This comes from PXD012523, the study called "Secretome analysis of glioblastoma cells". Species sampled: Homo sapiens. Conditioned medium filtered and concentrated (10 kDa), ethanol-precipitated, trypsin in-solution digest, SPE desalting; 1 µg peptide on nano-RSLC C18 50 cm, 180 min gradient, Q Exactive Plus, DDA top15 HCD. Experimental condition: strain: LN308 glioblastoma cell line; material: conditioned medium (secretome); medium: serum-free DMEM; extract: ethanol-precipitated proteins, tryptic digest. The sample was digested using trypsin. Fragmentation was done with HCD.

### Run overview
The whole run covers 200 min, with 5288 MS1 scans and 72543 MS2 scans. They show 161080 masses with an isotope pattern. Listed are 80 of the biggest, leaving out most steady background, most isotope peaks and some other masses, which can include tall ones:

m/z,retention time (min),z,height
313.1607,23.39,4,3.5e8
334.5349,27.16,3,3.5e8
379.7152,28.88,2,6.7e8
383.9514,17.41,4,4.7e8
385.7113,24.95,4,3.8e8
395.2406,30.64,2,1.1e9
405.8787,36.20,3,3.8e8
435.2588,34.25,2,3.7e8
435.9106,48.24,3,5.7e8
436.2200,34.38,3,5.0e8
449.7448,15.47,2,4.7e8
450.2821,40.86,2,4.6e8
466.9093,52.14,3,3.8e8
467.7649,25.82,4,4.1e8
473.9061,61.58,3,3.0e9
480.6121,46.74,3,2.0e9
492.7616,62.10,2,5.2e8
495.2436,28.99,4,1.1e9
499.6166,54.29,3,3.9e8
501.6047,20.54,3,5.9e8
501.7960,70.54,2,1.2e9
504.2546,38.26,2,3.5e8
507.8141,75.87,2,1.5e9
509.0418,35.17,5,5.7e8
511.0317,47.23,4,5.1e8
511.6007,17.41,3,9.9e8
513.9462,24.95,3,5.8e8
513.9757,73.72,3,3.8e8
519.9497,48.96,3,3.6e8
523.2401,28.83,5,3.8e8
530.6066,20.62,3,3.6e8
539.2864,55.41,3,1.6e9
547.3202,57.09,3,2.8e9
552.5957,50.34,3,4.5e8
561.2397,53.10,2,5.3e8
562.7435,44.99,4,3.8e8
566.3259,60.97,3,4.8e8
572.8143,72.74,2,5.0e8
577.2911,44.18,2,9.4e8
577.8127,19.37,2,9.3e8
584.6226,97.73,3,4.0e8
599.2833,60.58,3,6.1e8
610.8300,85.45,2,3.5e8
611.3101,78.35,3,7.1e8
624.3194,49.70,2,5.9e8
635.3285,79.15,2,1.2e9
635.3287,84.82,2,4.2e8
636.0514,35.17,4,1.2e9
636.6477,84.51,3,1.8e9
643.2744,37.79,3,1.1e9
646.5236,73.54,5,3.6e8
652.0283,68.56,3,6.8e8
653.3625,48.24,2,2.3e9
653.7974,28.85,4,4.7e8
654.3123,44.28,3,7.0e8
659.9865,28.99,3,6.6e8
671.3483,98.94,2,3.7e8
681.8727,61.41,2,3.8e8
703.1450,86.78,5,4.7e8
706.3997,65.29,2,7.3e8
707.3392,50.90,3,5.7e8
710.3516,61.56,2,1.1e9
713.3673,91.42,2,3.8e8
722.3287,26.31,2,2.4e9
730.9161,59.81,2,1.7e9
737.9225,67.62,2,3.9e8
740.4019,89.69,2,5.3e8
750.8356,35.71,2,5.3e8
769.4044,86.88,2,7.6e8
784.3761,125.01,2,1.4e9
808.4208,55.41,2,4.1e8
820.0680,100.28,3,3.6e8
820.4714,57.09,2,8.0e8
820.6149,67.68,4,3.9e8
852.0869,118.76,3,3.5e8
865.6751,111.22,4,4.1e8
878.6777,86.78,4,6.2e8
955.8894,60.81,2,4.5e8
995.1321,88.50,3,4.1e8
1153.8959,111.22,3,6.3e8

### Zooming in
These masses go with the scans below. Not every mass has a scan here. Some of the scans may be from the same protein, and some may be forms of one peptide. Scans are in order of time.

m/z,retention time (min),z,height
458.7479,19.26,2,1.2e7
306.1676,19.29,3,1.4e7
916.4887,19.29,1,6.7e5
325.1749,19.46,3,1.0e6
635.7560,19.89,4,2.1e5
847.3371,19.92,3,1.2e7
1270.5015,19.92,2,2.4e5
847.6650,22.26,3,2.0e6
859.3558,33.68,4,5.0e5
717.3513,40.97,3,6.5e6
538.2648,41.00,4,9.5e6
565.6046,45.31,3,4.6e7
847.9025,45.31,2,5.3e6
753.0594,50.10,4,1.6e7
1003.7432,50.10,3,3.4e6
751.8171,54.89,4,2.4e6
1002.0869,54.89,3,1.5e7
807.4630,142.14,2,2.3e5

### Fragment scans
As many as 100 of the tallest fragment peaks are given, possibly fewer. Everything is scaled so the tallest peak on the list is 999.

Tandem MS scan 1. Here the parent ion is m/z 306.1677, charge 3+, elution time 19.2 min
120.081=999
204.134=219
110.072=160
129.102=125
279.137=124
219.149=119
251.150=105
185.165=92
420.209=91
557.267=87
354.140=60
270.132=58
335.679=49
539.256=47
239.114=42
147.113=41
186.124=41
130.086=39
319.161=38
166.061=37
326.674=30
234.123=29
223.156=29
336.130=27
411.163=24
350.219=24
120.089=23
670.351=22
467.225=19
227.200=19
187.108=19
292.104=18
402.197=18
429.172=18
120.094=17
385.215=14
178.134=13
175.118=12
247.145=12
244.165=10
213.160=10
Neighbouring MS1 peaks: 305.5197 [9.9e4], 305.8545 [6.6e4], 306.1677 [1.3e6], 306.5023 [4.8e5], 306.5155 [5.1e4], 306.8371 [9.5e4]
Annotation: 120.08 (Imm-F), 204.13 (y2+), 110.07 (Imm-H), 129.10 (y1-H2O+), 279.14 (y5++), 219.15 (a2+), 251.15 (int. LH), 185.17 (int. VL-CO), 420.21 (y4+), 557.27 (y5+), 354.14 (int. HTD), 270.13 (y5-H2O++), 335.68 (y6++), 539.26 (y5-H2O+), 239.11 (int. HT), 147.11 (y1+), 186.12 (y2-H2O+), 130.09 (y1-NH3+), 319.16 (y3+), 326.67 (y6-H2O++), 223.16 (int. LH-CO), 336.13 (int. HTD-H2O), 411.16 (int. HTDG), 350.22 (int. VLH), 670.35 (y6+), 467.23 (int. LHTD), 187.11 (y2-NH3+), 402.20 (y4-H2O+), 385.22 (y7++), 247.15 (b2+), 213.16 (int. VL)
Top hit: FVLHTDGK
Probability: 99%
Source protein: Signal peptide, CUB and EGF-like domain-containing protein 3 (SCUBE3, Q8IX30)

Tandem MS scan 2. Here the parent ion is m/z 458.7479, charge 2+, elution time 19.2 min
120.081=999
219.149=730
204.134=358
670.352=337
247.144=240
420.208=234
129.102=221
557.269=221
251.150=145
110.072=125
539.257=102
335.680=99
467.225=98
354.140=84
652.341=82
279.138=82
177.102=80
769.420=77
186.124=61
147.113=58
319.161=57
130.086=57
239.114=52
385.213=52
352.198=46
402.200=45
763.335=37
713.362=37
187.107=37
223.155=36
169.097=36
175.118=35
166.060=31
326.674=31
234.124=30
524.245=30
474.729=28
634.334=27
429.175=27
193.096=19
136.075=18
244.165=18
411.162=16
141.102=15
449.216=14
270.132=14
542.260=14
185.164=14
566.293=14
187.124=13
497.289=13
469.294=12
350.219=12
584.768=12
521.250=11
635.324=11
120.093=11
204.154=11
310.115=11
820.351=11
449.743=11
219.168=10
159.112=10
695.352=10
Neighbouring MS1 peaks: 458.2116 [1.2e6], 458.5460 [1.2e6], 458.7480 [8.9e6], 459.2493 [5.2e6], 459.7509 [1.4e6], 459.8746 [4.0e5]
Same neutral mass as scan 1, in a different charge state and at about the same time. The peaks in common include that scan's y2+, y3+, y4+, y5+, y5++, y6+, y6++ and y7++.
Annotation: 120.08 (Imm-F), 219.15 (a2+), 204.13 (y2+), 670.35 (y6+), 247.14 (b2+), 420.21 (y4+), 129.10 (y1-H2O+), 557.27 (y5+), 251.15 (int. LH), 110.07 (Imm-H), 539.26 (y5-H2O+), 335.68 (y6++), 467.23 (int. LHTD), 354.14 (int. HTD), 652.34 (y6-H2O+), 279.14 (y5++), 769.42 (y7+), 186.12 (y2-H2O+), 147.11 (y1+), 319.16 (y3+), 130.09 (y1-NH3+), 239.11 (int. HT), 385.21 (y7++), 352.20 (int. LHT), 402.20 (y4-H2O+), 713.36 (b6+), 187.11 (y2-NH3+), 223.16 (int. LH-CO), 326.67 (y6-H2O++), 411.16 (int. HTDG), 270.13 (y5-H2O++), 497.29 (b4+), 469.29 (a4+), 350.22 (int. VLH), 449.74 (precursor-H2O++), 695.35 (b6-H2O+)
Top hit: FVLHTDGK
Probability: 99%
Source protein: Signal peptide, CUB and EGF-like domain-containing protein 3 (SCUBE3, Q8IX30)

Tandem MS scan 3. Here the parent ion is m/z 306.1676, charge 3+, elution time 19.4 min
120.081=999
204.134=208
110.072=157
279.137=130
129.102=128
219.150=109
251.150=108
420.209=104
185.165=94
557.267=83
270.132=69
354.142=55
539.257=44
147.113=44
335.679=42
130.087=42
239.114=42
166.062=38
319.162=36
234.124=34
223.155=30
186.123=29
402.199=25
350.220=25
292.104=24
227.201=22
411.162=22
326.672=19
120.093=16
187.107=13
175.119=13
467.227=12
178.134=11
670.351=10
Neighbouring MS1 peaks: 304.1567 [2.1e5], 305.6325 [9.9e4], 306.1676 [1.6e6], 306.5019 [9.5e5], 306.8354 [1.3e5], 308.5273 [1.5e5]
Same neutral mass as scan 2, at another charge and at about the same time. Shared peaks include scan 2's y1+, y2+, y3+, y4+, y5+, y5++, y6+ and y6++.
Annotation: 120.08 (Imm-F), 204.13 (y2+), 110.07 (Imm-H), 279.14 (y5++), 129.10 (y1-H2O+), 219.15 (a2+), 251.15 (int. LH), 420.21 (y4+), 557.27 (y5+), 270.13 (y5-H2O++), 354.14 (int. HTD), 539.26 (y5-H2O+), 147.11 (y1+), 335.68 (y6++), 130.09 (y1-NH3+), 239.11 (int. HT), 319.16 (y3+), 223.16 (int. LH-CO), 186.12 (y2-H2O+), 402.20 (y4-H2O+), 350.22 (int. VLH), 411.16 (int. HTDG), 326.67 (y6-H2O++), 187.11 (y2-NH3+), 467.23 (int. LHTD), 670.35 (y6+)
Top hit: FVLHTDGK
Probability: 99%
Source protein: Signal peptide, CUB and EGF-like domain-containing protein 3 (SCUBE3, Q8IX30)

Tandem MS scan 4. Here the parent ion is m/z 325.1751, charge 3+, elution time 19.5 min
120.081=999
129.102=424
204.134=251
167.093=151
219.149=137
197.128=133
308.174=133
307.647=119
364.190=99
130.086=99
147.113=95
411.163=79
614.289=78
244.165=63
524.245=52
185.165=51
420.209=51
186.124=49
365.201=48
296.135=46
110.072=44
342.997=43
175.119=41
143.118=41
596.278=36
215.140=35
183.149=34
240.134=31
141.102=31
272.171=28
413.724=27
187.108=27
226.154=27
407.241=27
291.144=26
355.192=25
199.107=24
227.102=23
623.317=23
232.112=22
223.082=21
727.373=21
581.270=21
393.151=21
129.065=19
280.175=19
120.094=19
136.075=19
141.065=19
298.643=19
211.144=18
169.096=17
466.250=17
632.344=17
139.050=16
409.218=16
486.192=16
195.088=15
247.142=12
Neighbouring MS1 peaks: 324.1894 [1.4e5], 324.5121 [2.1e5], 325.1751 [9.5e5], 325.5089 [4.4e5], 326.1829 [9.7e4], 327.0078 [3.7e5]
Relative to scan 1, the neutral mass is about 57.02 Da heavier. Recurring here: that scan's b2+, y1+, y2+ and y4+. Shifted by that mass, divided by the ion's charge: that scan's y5+ to 614.29, y5++ to 307.65, y6+ to 727.37, y6++ to 364.19, y7++ to 413.72.
Annotation: 120.08 (Imm-F), 129.10 (y1-H2O+), 204.13 (y2+), 219.15 (a2+), 308.17 (int. LH(cam)), 307.65 (y5++), 364.19 (y6++), 130.09 (y1-NH3+), 147.11 (y1+), 411.16 (int. H(cam)TD), 614.29 (y5+), 524.25 (int. LH(cam)TD), 420.21 (y4+), 186.12 (y2-H2O+), 296.14 (int. H(cam)T), 110.07 (Imm-H), 596.28 (y5-H2O+), 413.72 (y7++), 187.11 (y2-NH3+), 407.24 (int. VLH(cam)), 727.37 (y6+), 393.15 (int. H(cam)TD-H2O), 280.18 (int. LH(cam)-CO), 298.64 (y5-H2O++), 409.22 (int. LH(cam)T), 247.14 (b2+)
Top hit: FVLH(cam)TDGK
Probability: 75%
Source protein: Signal peptide, CUB and EGF-like domain-containing protein 3 (SCUBE3, Q8IX30), if the peptide is right

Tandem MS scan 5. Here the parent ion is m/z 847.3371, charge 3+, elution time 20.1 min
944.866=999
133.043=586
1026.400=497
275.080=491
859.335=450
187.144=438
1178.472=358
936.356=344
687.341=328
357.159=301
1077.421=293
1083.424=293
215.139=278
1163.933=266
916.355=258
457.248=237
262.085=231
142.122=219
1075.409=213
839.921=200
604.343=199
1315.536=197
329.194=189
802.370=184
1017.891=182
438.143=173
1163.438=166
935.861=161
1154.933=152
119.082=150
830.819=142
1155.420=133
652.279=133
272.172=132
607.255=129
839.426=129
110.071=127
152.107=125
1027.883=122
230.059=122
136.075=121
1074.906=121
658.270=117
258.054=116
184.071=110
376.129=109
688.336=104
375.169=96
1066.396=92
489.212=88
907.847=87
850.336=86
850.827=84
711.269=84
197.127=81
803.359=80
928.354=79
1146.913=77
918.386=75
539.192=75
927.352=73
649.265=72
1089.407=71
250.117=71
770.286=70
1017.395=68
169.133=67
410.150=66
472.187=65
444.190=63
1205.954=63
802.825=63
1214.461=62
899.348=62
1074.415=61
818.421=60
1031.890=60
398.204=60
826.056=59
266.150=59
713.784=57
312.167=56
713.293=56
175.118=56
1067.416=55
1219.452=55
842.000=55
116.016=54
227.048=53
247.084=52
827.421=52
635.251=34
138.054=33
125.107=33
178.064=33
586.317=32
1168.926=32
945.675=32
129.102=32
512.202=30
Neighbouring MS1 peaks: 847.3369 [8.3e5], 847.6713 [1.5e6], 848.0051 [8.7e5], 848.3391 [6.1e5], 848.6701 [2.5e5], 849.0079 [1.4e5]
Annotation: 944.87 (y17++), 133.04 (Imm-C(cam)), 1026.40 (y18++), 275.08 (int. C(cam)N), 859.34 (y15++), 187.14 (a2+), 1178.47 (y10+), 936.36 (y17-NH3++), 687.34 (y6+), 357.16 (b3-H2O+), 1077.42 (y9+), 1083.42 (y19++), 215.14 (b2+), 1163.93 (y20++ isotope), 916.36 (y16++), 457.25 (y4+), 262.09 (int. TC(cam)), 1075.41 (y19-NH3++ isotope), 1315.54 (y11+), 329.19 (y3+), 802.37 (y7+), 1017.89 (y18-NH3++), 438.14 (int. C(cam)NY), 1163.44 (y20++), 935.86 (y17-H2O++), 1154.93 (y20-NH3++), 830.82 (y14++), 652.28 (b5+), 272.17 (y2+), 110.07 (Imm-H), 136.08 (Imm-Y), 1074.91 (y19-NH3++), 658.27 (y11++), 376.13 (int. TC(cam)N), 375.17 (b3+), 489.21 (b4+), 907.85 (y16-NH3++), 850.34 (y15-H2O++), 850.83 (y15-NH3++), 197.13 (b2-H2O+), 539.19 (int. TC(cam)NY), 649.27 (y11-H2O++), 1017.40 (y18-H2O++), 472.19 (b4-NH3+), 1074.42 (y19-H2O++), 713.78 (y12-NH3++), 312.17 (y3-NH3+), 713.29 (y12-H2O++), 175.12 (y1+), 247.08 (int. C(cam)N-CO), 635.25 (b5-NH3+)
Top hit: LTC(cam)NYGNGGC(cam)QHTC(cam)DDTEQGPR
Probability: 99%
Source protein: Signal peptide, CUB and EGF-like domain-containing protein 3 (SCUBE3, Q8IX30)

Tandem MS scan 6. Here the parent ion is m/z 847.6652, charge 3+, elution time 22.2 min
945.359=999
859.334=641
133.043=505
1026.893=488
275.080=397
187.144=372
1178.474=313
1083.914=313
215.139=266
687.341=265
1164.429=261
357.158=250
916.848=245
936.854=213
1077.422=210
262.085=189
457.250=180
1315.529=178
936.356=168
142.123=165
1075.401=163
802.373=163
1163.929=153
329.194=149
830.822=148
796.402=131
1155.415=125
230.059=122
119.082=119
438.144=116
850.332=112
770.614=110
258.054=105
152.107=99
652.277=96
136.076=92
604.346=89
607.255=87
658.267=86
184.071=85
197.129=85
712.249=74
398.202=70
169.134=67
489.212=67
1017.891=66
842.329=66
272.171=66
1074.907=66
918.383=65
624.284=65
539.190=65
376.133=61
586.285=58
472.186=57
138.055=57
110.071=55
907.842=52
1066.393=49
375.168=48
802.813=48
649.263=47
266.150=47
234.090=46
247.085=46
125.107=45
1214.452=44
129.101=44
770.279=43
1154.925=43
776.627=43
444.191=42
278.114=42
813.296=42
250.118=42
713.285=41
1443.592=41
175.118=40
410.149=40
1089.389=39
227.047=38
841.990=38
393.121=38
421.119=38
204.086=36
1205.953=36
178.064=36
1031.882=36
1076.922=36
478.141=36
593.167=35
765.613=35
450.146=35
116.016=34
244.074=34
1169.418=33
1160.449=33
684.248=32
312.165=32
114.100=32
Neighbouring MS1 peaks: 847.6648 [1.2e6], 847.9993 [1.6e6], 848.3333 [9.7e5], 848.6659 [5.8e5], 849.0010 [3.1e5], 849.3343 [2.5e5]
Against scan 5, the neutral mass is about 0.98 Da heavier. Recurring here: scan 5's y6+, y7+, y9+, y10+, y11+, y11++, y14++ and y15++. Moved by the same mass, divided by the ion's charge: that scan's y16++ to 916.85, y17++ to 945.36, y18++ to 1026.89, y19++ to 1083.91, y20++ to 1163.93.
Annotation: 945.36 (y17++), 859.33 (y15++), 133.04 (Imm-C(cam)), 1026.89 (y18++), 275.08 (int. C(cam)N), 187.14 (a2+), 1178.47 (y10+), 1083.91 (y19++), 215.14 (b2+), 687.34 (y6+), 1164.43 (y20++ isotope), 357.16 (b3-H2O+), 916.85 (y16++), 936.85 (y17-NH3++), 1077.42 (y9+), 262.09 (int. TC(cam)), 457.25 (y4+), 1315.53 (y11+), 936.36 (y17-H2O++), 1075.40 (y19-NH3++), 802.37 (y7+), 1163.93 (y20++), 329.19 (y3+), 830.82 (y14++), 1155.42 (y20-NH3++), 438.14 (int. C(cam)NY), 850.33 (y15-H2O++), 652.28 (b5+), 136.08 (Imm-Y), 658.27 (y11++), 197.13 (b2-H2O+), 489.21 (b4+), 1017.89 (y18-H2O++), 842.33 (precursor-NH3+++ isotope), 272.17 (y2+), 1074.91 (y19-H2O++), 624.28 (a5+), 539.19 (int. TC(cam)NY), 472.19 (b4-NH3+), 110.07 (Imm-H), 907.84 (y16-H2O++), 375.17 (b3+), 649.26 (y11-H2O++), 234.09 (int. TC(cam)-CO), 247.09 (int. C(cam)N-CO), 1214.45 (y21++), 1154.93 (y20-H2O++), 278.11 (int. NY), 250.12 (int. NY-CO), 713.29 (y12-H2O++), 1443.59 (y12+), 175.12 (y1+), 841.99 (precursor-NH3+++), 244.07 (int. TC(cam)-H2O), 1160.45 (y10-H2O+), 312.17 (y3-NH3+)
Top hit: LTC(cam)NYGN(deam)GGC(cam)QHTC(cam)DDTEQGPR
Probability: 99%
Source protein: Signal peptide, CUB and EGF-like domain-containing protein 3 (SCUBE3, Q8IX30)

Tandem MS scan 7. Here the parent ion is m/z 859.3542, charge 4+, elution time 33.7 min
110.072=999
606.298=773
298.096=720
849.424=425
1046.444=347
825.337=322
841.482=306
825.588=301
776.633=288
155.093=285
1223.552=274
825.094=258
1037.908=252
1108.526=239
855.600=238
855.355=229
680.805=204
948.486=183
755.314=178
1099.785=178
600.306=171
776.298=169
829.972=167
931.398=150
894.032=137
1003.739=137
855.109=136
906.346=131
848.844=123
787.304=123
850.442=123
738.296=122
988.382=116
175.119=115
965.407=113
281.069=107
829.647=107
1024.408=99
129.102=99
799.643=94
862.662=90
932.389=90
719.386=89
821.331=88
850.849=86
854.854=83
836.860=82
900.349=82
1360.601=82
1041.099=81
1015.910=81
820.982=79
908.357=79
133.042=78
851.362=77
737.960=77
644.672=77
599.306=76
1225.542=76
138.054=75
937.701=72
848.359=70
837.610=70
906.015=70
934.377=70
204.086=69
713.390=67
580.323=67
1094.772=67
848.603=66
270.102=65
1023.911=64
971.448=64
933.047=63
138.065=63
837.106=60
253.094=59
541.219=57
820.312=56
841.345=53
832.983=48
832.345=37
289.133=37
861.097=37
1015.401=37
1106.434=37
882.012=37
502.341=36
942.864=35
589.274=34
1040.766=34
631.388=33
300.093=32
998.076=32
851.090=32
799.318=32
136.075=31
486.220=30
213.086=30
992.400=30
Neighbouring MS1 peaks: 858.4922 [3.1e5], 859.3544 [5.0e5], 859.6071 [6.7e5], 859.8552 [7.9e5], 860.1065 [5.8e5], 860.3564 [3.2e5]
Annotation: -
Top hit: no reliable match

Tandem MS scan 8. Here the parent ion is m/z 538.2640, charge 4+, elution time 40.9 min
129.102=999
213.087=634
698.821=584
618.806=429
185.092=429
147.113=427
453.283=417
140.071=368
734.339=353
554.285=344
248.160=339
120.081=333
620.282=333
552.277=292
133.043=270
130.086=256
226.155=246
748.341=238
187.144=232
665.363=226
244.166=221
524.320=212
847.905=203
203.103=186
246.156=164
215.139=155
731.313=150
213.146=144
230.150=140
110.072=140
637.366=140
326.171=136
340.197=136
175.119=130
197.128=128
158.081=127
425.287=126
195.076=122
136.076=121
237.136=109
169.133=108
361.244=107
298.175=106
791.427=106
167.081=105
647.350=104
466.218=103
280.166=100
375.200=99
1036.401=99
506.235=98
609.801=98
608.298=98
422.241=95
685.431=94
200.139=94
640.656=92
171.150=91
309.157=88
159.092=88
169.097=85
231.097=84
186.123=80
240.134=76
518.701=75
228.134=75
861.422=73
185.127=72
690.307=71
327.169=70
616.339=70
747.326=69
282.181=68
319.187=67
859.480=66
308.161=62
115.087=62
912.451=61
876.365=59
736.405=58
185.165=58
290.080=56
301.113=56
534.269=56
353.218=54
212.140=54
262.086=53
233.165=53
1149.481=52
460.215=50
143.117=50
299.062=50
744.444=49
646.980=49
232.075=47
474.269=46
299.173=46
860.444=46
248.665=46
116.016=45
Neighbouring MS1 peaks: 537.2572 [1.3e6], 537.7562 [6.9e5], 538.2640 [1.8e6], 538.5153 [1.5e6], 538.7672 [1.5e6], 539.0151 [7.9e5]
Annotation: 129.10 (y1-H2O+), 213.09 (b2-H2O+), 698.82 (y11++), 618.81 (y10++), 147.11 (y1+), 453.28 (int. PKGGI), 734.34 (y12++), 554.29 (y9++), 248.16 (y2+), 120.08 (Imm-F), 552.28 (b6-H2O+), 133.04 (Imm-C(cam)), 130.09 (y1-NH3+), 226.16 (int. PK), 748.34 (b14-H2O++), 187.14 (int. LT-CO), 665.36 (b7-H2O+), 524.32 (int. PKGGIA), 847.91 (y15++), 203.10 (a2+), 215.14 (int. LT), 230.15 (y2-H2O+), 340.20 (int. PKGG), 197.13 (int. LT-H2O), 237.14 (y4-NH3++), 361.24 (y3+), 791.43 (y7+), 466.22 (y11+++), 609.80 (y10-H2O++), 608.30 (y16+++), 640.66 (y17+++), 231.10 (b2+), 186.12 (int. KG), 228.13 (int. GGI), 185.13 (int. IA), 690.31 (y11-NH3++), 736.41 (b8-H2O+), 290.08 (int. C(cam)E), 262.09 (int. C(cam)E-CO), 232.08 (int. AC(cam)), 474.27 (y8++), 299.17 (int. GGIA)
Top hit: ETPKGGIAC(cam)EC(cam)RPGFELTK
Probability: 99%
Source protein: Signal peptide, CUB and EGF-like domain-containing protein 3 (SCUBE3, Q8IX30)

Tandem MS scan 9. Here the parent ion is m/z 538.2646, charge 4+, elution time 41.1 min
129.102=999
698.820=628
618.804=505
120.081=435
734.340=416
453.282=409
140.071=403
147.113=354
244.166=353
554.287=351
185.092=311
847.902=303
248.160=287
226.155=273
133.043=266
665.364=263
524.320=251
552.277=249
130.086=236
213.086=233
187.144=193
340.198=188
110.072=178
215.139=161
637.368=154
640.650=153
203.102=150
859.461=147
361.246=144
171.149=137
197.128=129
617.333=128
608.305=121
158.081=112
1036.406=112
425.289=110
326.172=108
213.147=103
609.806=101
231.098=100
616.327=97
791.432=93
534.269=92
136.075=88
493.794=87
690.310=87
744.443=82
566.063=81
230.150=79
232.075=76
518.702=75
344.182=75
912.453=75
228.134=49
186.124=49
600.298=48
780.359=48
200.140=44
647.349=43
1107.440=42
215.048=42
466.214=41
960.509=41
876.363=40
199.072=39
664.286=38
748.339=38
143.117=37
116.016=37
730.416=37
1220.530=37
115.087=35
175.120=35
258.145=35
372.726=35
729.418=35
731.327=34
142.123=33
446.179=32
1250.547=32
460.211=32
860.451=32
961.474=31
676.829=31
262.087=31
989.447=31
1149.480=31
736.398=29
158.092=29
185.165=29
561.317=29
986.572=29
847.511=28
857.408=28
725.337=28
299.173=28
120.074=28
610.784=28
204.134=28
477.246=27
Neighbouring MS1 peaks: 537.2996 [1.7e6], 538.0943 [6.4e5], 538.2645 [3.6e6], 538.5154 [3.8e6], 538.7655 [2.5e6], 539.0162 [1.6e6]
Same precursor as scan 8 and at about the same time. The peaks in common include scan 8's y9++, y10++, y11++, y11+++, y12++, y15++, y16+++ and y17+++.
Annotation: 129.10 (y1-H2O+), 698.82 (y11++), 618.80 (y10++), 120.08 (Imm-F), 734.34 (y12++), 453.28 (int. PKGGI), 147.11 (y1+), 554.29 (y9++), 847.90 (y15++), 248.16 (y2+), 226.16 (int. PK), 133.04 (Imm-C(cam)), 665.36 (b7-H2O+), 524.32 (int. PKGGIA), 552.28 (b6-H2O+), 130.09 (y1-NH3+), 213.09 (b2-H2O+), 187.14 (int. LT-CO), 340.20 (int. PKGG), 215.14 (int. LT), 640.65 (y17+++), 203.10 (a2+), 361.25 (y3+), 197.13 (int. LT-H2O), 608.31 (y16+++), 326.17 (int. ELT-H2O), 609.81 (y10-H2O++), 231.10 (b2+), 791.43 (y7+), 690.31 (y11-NH3++), 230.15 (y2-H2O+), 232.08 (int. AC(cam)), 344.18 (int. ELT), 228.13 (int. GGI), 186.12 (int. KG), 466.21 (y11+++), 748.34 (b14-H2O++), 446.18 (int. EC(cam)R), 736.40 (b8-H2O+), 725.34 (y12-H2O++), 299.17 (int. GGIA)
Top hit: ETPKGGIAC(cam)EC(cam)RPGFELTK
Probability: 99%
Source protein: Signal peptide, CUB and EGF-like domain-containing protein 3 (SCUBE3, Q8IX30)

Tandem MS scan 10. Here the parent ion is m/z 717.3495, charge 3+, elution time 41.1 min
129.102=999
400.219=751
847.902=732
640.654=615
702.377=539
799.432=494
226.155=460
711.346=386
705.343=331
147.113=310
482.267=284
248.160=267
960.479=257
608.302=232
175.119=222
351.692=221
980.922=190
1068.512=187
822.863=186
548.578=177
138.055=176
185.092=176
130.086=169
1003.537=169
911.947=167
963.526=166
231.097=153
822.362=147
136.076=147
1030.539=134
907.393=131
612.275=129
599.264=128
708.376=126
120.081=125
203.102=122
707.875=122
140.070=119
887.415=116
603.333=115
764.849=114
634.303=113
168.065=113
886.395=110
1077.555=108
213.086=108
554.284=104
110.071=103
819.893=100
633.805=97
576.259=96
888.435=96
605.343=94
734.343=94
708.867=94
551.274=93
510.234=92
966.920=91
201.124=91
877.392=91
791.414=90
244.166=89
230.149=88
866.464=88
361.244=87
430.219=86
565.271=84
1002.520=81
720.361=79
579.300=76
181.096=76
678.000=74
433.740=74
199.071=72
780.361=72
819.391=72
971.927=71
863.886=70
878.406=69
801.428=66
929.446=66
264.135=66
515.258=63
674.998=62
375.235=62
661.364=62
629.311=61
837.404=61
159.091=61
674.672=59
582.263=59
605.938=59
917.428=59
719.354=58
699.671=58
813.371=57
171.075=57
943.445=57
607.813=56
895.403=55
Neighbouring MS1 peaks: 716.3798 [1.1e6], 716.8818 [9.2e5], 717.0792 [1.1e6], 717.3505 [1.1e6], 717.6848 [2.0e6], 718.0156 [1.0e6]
The same neutral mass as scan 8, at another charge and at about the same time. The peaks in common include scan 8's y1+, y2+, y3+, y9++, y12++, y15++, y16+++ and y17+++.
Annotation: 129.10 (y1-H2O+), 847.90 (y15++), 640.65 (y17+++), 711.35 (precursor-H2O+++), 147.11 (y1+), 248.16 (y2+), 960.48 (y17++), 608.30 (y16+++), 822.86 (b15-NH3++ isotope), 130.09 (y1-NH3+), 911.95 (y16++), 231.10 (b2+), 822.36 (b15-NH3++), 120.08 (Imm-F), 203.10 (a2+), 886.40 (b16-H2O++), 213.09 (b2-H2O+), 554.28 (y9++), 819.89 (y14++ isotope), 734.34 (y12++), 230.15 (y2-H2O+), 361.24 (y3+), 819.39 (y14++), 895.40 (b16++)
Top hit: ETPKGGIAC(cam)EC(cam)RPGFELTK
Probability: 99%
Source protein: Signal peptide, CUB and EGF-like domain-containing protein 3 (SCUBE3, Q8IX30)

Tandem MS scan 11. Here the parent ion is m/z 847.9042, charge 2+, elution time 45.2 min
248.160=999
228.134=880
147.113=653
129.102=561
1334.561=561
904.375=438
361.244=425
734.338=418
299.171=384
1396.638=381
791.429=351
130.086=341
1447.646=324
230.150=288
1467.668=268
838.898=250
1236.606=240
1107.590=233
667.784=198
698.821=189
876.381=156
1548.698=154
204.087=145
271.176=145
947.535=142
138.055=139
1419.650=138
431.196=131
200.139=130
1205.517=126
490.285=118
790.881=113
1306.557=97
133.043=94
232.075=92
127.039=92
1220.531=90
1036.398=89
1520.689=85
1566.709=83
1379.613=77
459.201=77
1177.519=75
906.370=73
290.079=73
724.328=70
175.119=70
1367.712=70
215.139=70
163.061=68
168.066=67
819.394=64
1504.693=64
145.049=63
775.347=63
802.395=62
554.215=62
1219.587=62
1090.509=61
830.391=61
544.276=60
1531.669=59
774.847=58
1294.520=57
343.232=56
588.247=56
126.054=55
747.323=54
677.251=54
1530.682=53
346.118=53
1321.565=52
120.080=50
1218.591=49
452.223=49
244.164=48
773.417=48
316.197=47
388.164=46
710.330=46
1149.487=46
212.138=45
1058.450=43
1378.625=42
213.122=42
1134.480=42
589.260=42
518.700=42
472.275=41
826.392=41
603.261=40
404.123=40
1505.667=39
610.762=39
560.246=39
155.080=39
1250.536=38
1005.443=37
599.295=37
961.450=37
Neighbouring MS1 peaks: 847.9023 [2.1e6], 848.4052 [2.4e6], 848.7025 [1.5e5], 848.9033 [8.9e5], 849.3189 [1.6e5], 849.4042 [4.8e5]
Relative to scan 10, the neutral mass is about 455.23 Da lighter. Recurring here: scan 10's y1+, y2+, y3+, y12++ and y14++. Shifted by that mass, divided by the ion's charge: that scan's b16++ to 667.78 (b12++ here).
Annotation: 248.16 (y2+), 228.13 (b3+), 147.11 (y1+), 129.10 (y1-H2O+), 1334.56 (b12+), 904.38 (b8+), 361.24 (y3+), 734.34 (y12++), 299.17 (b4+), 1396.64 (y11+), 791.43 (y7+), 130.09 (y1-NH3+), 1447.65 (b13+), 230.15 (y2-H2O+), 1467.67 (y12+), 838.90 (precursor-H2O++), 1236.61 (y10+), 667.78 (b12++), 698.82 (y11++), 876.38 (a8+), 1548.70 (b14+), 271.18 (a4+), 947.54 (y8+), 1419.65 (a13+), 200.14 (a3+), 1205.52 (b11+), 490.29 (y4+), 790.88 (y13++), 1306.56 (a12+), 133.04 (Imm-C(cam)), 232.08 (int. AC(cam)), 1520.69 (a14+), 1379.61 (y11-NH3+), 459.20 (b5+), 1177.52 (a11+), 290.08 (int. C(cam)E), 724.33 (b13++), 215.14 (int. LT), 819.39 (y14++), 775.35 (b14++ isotope), 1219.59 (y10-NH3+), 544.28 (int. PGFEL), 1531.67 (b14-NH3+), 774.85 (b14++), 343.23 (y3-H2O+), 588.25 (b6+), 1530.68 (b14-H2O+), 120.08 (Imm-F), 1218.59 (y10-H2O+), 773.42 (y7-H2O+), 1058.45 (b10+), 1378.63 (y11-H2O+), 472.28 (y4-H2O+), 603.26 (b11++), 560.25 (a6+), 155.08 (int. PG)
Top hit: GGIAC(cam)EC(cam)RPGFELTK
Probability: 99%
Source protein: Signal peptide, CUB and EGF-like domain-containing protein 3 (SCUBE3, Q8IX30)

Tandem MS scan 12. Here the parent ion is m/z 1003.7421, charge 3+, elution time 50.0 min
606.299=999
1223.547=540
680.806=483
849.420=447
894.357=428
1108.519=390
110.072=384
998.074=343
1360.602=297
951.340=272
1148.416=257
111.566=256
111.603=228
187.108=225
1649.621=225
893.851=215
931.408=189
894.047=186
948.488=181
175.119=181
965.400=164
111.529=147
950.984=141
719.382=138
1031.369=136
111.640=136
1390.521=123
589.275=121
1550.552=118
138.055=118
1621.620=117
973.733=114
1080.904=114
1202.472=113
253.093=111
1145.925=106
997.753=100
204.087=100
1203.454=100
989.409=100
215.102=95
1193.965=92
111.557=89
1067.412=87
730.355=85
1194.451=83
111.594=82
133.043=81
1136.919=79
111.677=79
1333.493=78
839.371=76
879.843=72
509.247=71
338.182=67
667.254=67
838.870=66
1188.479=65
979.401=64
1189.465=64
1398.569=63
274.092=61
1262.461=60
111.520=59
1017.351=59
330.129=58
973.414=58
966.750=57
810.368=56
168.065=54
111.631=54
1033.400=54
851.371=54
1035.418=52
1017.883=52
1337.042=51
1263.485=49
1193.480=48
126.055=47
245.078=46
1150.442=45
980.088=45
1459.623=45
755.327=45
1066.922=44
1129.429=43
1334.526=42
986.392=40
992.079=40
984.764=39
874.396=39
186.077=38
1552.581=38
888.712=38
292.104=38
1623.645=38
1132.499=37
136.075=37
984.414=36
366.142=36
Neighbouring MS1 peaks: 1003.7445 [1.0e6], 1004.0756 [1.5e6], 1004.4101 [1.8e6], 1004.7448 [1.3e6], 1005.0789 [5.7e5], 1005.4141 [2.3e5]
Annotation: -
Top hit: unidentified

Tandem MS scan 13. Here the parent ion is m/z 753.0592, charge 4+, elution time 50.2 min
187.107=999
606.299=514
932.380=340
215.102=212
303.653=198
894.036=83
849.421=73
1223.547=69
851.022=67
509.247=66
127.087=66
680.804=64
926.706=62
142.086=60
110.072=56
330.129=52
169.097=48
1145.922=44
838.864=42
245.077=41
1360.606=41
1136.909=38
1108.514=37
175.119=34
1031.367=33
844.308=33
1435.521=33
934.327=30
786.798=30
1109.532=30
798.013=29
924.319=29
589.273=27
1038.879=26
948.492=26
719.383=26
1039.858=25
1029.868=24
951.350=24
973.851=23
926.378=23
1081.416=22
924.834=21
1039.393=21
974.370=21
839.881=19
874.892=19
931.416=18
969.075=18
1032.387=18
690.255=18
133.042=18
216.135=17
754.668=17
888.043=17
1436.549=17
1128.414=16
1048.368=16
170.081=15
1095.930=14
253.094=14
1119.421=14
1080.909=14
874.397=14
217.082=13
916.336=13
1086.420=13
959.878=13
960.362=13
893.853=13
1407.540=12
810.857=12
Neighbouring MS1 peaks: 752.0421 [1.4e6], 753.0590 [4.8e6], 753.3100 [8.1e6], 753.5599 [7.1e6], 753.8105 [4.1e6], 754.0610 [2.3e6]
Annotation: -
Top hit: not identified

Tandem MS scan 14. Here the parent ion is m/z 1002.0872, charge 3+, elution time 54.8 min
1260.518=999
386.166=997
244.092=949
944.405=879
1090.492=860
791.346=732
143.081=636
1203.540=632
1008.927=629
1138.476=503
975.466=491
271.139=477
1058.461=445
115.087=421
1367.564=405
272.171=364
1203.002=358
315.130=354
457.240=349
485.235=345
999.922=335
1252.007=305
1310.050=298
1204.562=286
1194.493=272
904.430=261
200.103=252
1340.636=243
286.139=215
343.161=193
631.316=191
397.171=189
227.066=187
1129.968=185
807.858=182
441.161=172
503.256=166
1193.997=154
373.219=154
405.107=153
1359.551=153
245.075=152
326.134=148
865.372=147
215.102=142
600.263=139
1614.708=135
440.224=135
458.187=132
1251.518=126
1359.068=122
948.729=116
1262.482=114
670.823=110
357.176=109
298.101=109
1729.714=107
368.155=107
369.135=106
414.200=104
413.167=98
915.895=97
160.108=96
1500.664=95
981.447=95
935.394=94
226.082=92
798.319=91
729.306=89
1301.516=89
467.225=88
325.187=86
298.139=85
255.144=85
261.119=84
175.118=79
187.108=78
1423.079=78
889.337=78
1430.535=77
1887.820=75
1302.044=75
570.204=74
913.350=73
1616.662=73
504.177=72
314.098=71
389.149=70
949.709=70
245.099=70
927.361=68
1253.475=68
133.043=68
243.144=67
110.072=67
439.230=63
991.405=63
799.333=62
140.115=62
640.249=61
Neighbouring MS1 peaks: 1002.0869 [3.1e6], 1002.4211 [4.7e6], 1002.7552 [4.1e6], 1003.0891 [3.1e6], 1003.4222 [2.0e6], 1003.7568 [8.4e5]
Annotation: -
Top hit: unidentified

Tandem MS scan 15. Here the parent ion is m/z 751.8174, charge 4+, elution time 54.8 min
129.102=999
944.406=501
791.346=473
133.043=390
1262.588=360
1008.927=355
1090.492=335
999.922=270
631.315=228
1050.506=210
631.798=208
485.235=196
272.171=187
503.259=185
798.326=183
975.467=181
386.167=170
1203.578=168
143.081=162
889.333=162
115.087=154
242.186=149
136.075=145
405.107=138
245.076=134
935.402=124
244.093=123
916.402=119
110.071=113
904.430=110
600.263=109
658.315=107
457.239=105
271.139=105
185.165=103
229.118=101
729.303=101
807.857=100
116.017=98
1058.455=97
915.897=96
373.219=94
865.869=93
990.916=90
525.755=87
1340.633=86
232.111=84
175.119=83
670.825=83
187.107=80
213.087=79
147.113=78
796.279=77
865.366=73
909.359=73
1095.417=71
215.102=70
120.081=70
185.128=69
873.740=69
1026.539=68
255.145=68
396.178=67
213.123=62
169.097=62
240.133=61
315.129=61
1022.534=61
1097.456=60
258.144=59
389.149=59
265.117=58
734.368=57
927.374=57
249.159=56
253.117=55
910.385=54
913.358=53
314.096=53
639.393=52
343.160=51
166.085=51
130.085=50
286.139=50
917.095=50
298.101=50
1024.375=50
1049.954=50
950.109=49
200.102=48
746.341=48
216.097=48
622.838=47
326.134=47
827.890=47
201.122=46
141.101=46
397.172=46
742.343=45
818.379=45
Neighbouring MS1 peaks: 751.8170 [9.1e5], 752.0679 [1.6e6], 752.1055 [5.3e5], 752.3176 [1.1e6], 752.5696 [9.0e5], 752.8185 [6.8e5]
Annotation: -
Top hit: unknown

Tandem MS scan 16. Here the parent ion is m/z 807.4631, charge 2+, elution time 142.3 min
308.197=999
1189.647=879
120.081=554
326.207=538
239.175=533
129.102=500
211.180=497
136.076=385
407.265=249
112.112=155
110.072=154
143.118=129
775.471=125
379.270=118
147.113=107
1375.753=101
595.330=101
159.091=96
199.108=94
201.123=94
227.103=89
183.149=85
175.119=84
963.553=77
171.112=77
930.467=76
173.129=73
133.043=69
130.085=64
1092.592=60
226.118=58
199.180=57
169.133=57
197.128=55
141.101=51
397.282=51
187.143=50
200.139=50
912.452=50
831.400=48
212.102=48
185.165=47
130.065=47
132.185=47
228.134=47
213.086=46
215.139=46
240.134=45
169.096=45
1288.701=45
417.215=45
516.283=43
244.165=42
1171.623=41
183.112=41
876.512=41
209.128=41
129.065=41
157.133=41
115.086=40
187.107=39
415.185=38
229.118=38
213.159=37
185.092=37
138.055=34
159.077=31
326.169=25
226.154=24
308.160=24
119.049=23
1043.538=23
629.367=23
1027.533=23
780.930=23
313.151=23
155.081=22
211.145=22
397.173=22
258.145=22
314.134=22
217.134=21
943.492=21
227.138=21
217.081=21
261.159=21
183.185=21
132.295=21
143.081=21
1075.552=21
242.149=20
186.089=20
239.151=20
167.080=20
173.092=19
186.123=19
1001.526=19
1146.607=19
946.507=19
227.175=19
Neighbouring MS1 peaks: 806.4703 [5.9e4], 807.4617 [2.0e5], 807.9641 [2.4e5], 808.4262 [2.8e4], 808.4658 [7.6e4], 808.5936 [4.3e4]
Annotation: 308.20 (b3-H2O+), 1189.65 (y11+), 120.08 (Imm-F), 326.21 (b3+), 239.18 (b2+), 129.10 (y1-H2O+), 211.18 (a2+), 407.27 (b4-H2O+), 143.12 (int. AV-CO), 775.47 (y7+), 147.11 (y1+), 1375.75 (y13+), 595.33 (y11++), 199.11 (int. TP), 201.12 (int. LS), 227.10 (int. PE), 963.55 (y9+), 171.11 (int. AV), 173.13 (int. LS-CO), 130.09 (y1-NH3+), 1092.59 (y10+), 169.13 (int. VP-CO), 197.13 (int. VP), 185.17 (int. VL-CO), 169.10 (int. SV-H2O), 1288.70 (y12+), 417.22 (int. PFTA), 516.28 (int. PFTAV), 1171.62 (y11-H2O+), 183.11 (int. LS-H2O), 876.51 (y8+), 187.11 (int. SV), 415.19 (int. PEST), 213.16 (int. VL), 326.17 (int. VPE), 308.16 (int. VPE-H2O), 629.37 (int. PFTAVL), 155.08 (int. TA-H2O), 314.13 (int. PES), 217.08 (int. ES), 173.09 (int. TA)
Top hit: (+26)-VLSVPESTPFTAVLK
Probability: 85%
Source protein: Ubiquitin-fold modifier 1 (UFM1, P61960)

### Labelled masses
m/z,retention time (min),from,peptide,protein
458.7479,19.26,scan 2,FVLHTDGK,SCUBE3
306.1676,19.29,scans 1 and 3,FVLHTDGK,SCUBE3
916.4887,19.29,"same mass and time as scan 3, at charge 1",FVLHTDGK,SCUBE3
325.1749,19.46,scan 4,FVLH(cam)TDGK (uncertain),"SCUBE3, if the peptide is right"
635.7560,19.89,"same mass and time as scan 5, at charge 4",LTC(cam)NYGNGGC(cam)QHTC(cam)DDTEQGPR,SCUBE3
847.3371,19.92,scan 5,LTC(cam)NYGNGGC(cam)QHTC(cam)DDTEQGPR,SCUBE3
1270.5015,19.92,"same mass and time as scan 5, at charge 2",LTC(cam)NYGNGGC(cam)QHTC(cam)DDTEQGPR,SCUBE3
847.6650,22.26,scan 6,LTC(cam)NYGN(deam)GGC(cam)QHTC(cam)DDTEQGPR,SCUBE3
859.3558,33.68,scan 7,not assigned,-
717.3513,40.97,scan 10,ETPKGGIAC(cam)EC(cam)RPGFELTK,SCUBE3
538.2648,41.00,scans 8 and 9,ETPKGGIAC(cam)EC(cam)RPGFELTK,SCUBE3
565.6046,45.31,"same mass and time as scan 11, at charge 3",GGIAC(cam)EC(cam)RPGFELTK,SCUBE3
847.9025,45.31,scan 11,GGIAC(cam)EC(cam)RPGFELTK,SCUBE3
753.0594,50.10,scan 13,not assigned,-
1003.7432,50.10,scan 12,not assigned,-
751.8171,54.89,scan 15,not assigned,-
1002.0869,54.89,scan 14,not assigned,-
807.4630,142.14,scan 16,(+26)-VLSVPESTPFTAVLK,UFM1

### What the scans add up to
- Scans 1, 2, 3, 5, 6, 8, 9, 10 and 11: 4 peptides of Signal peptide, CUB and EGF-like domain-containing protein 3 (SCUBE3, Q8IX30). These scans cover residues 174-192, 199-220 and 227-234 of its 993 residues. Scan 4 may belong here too.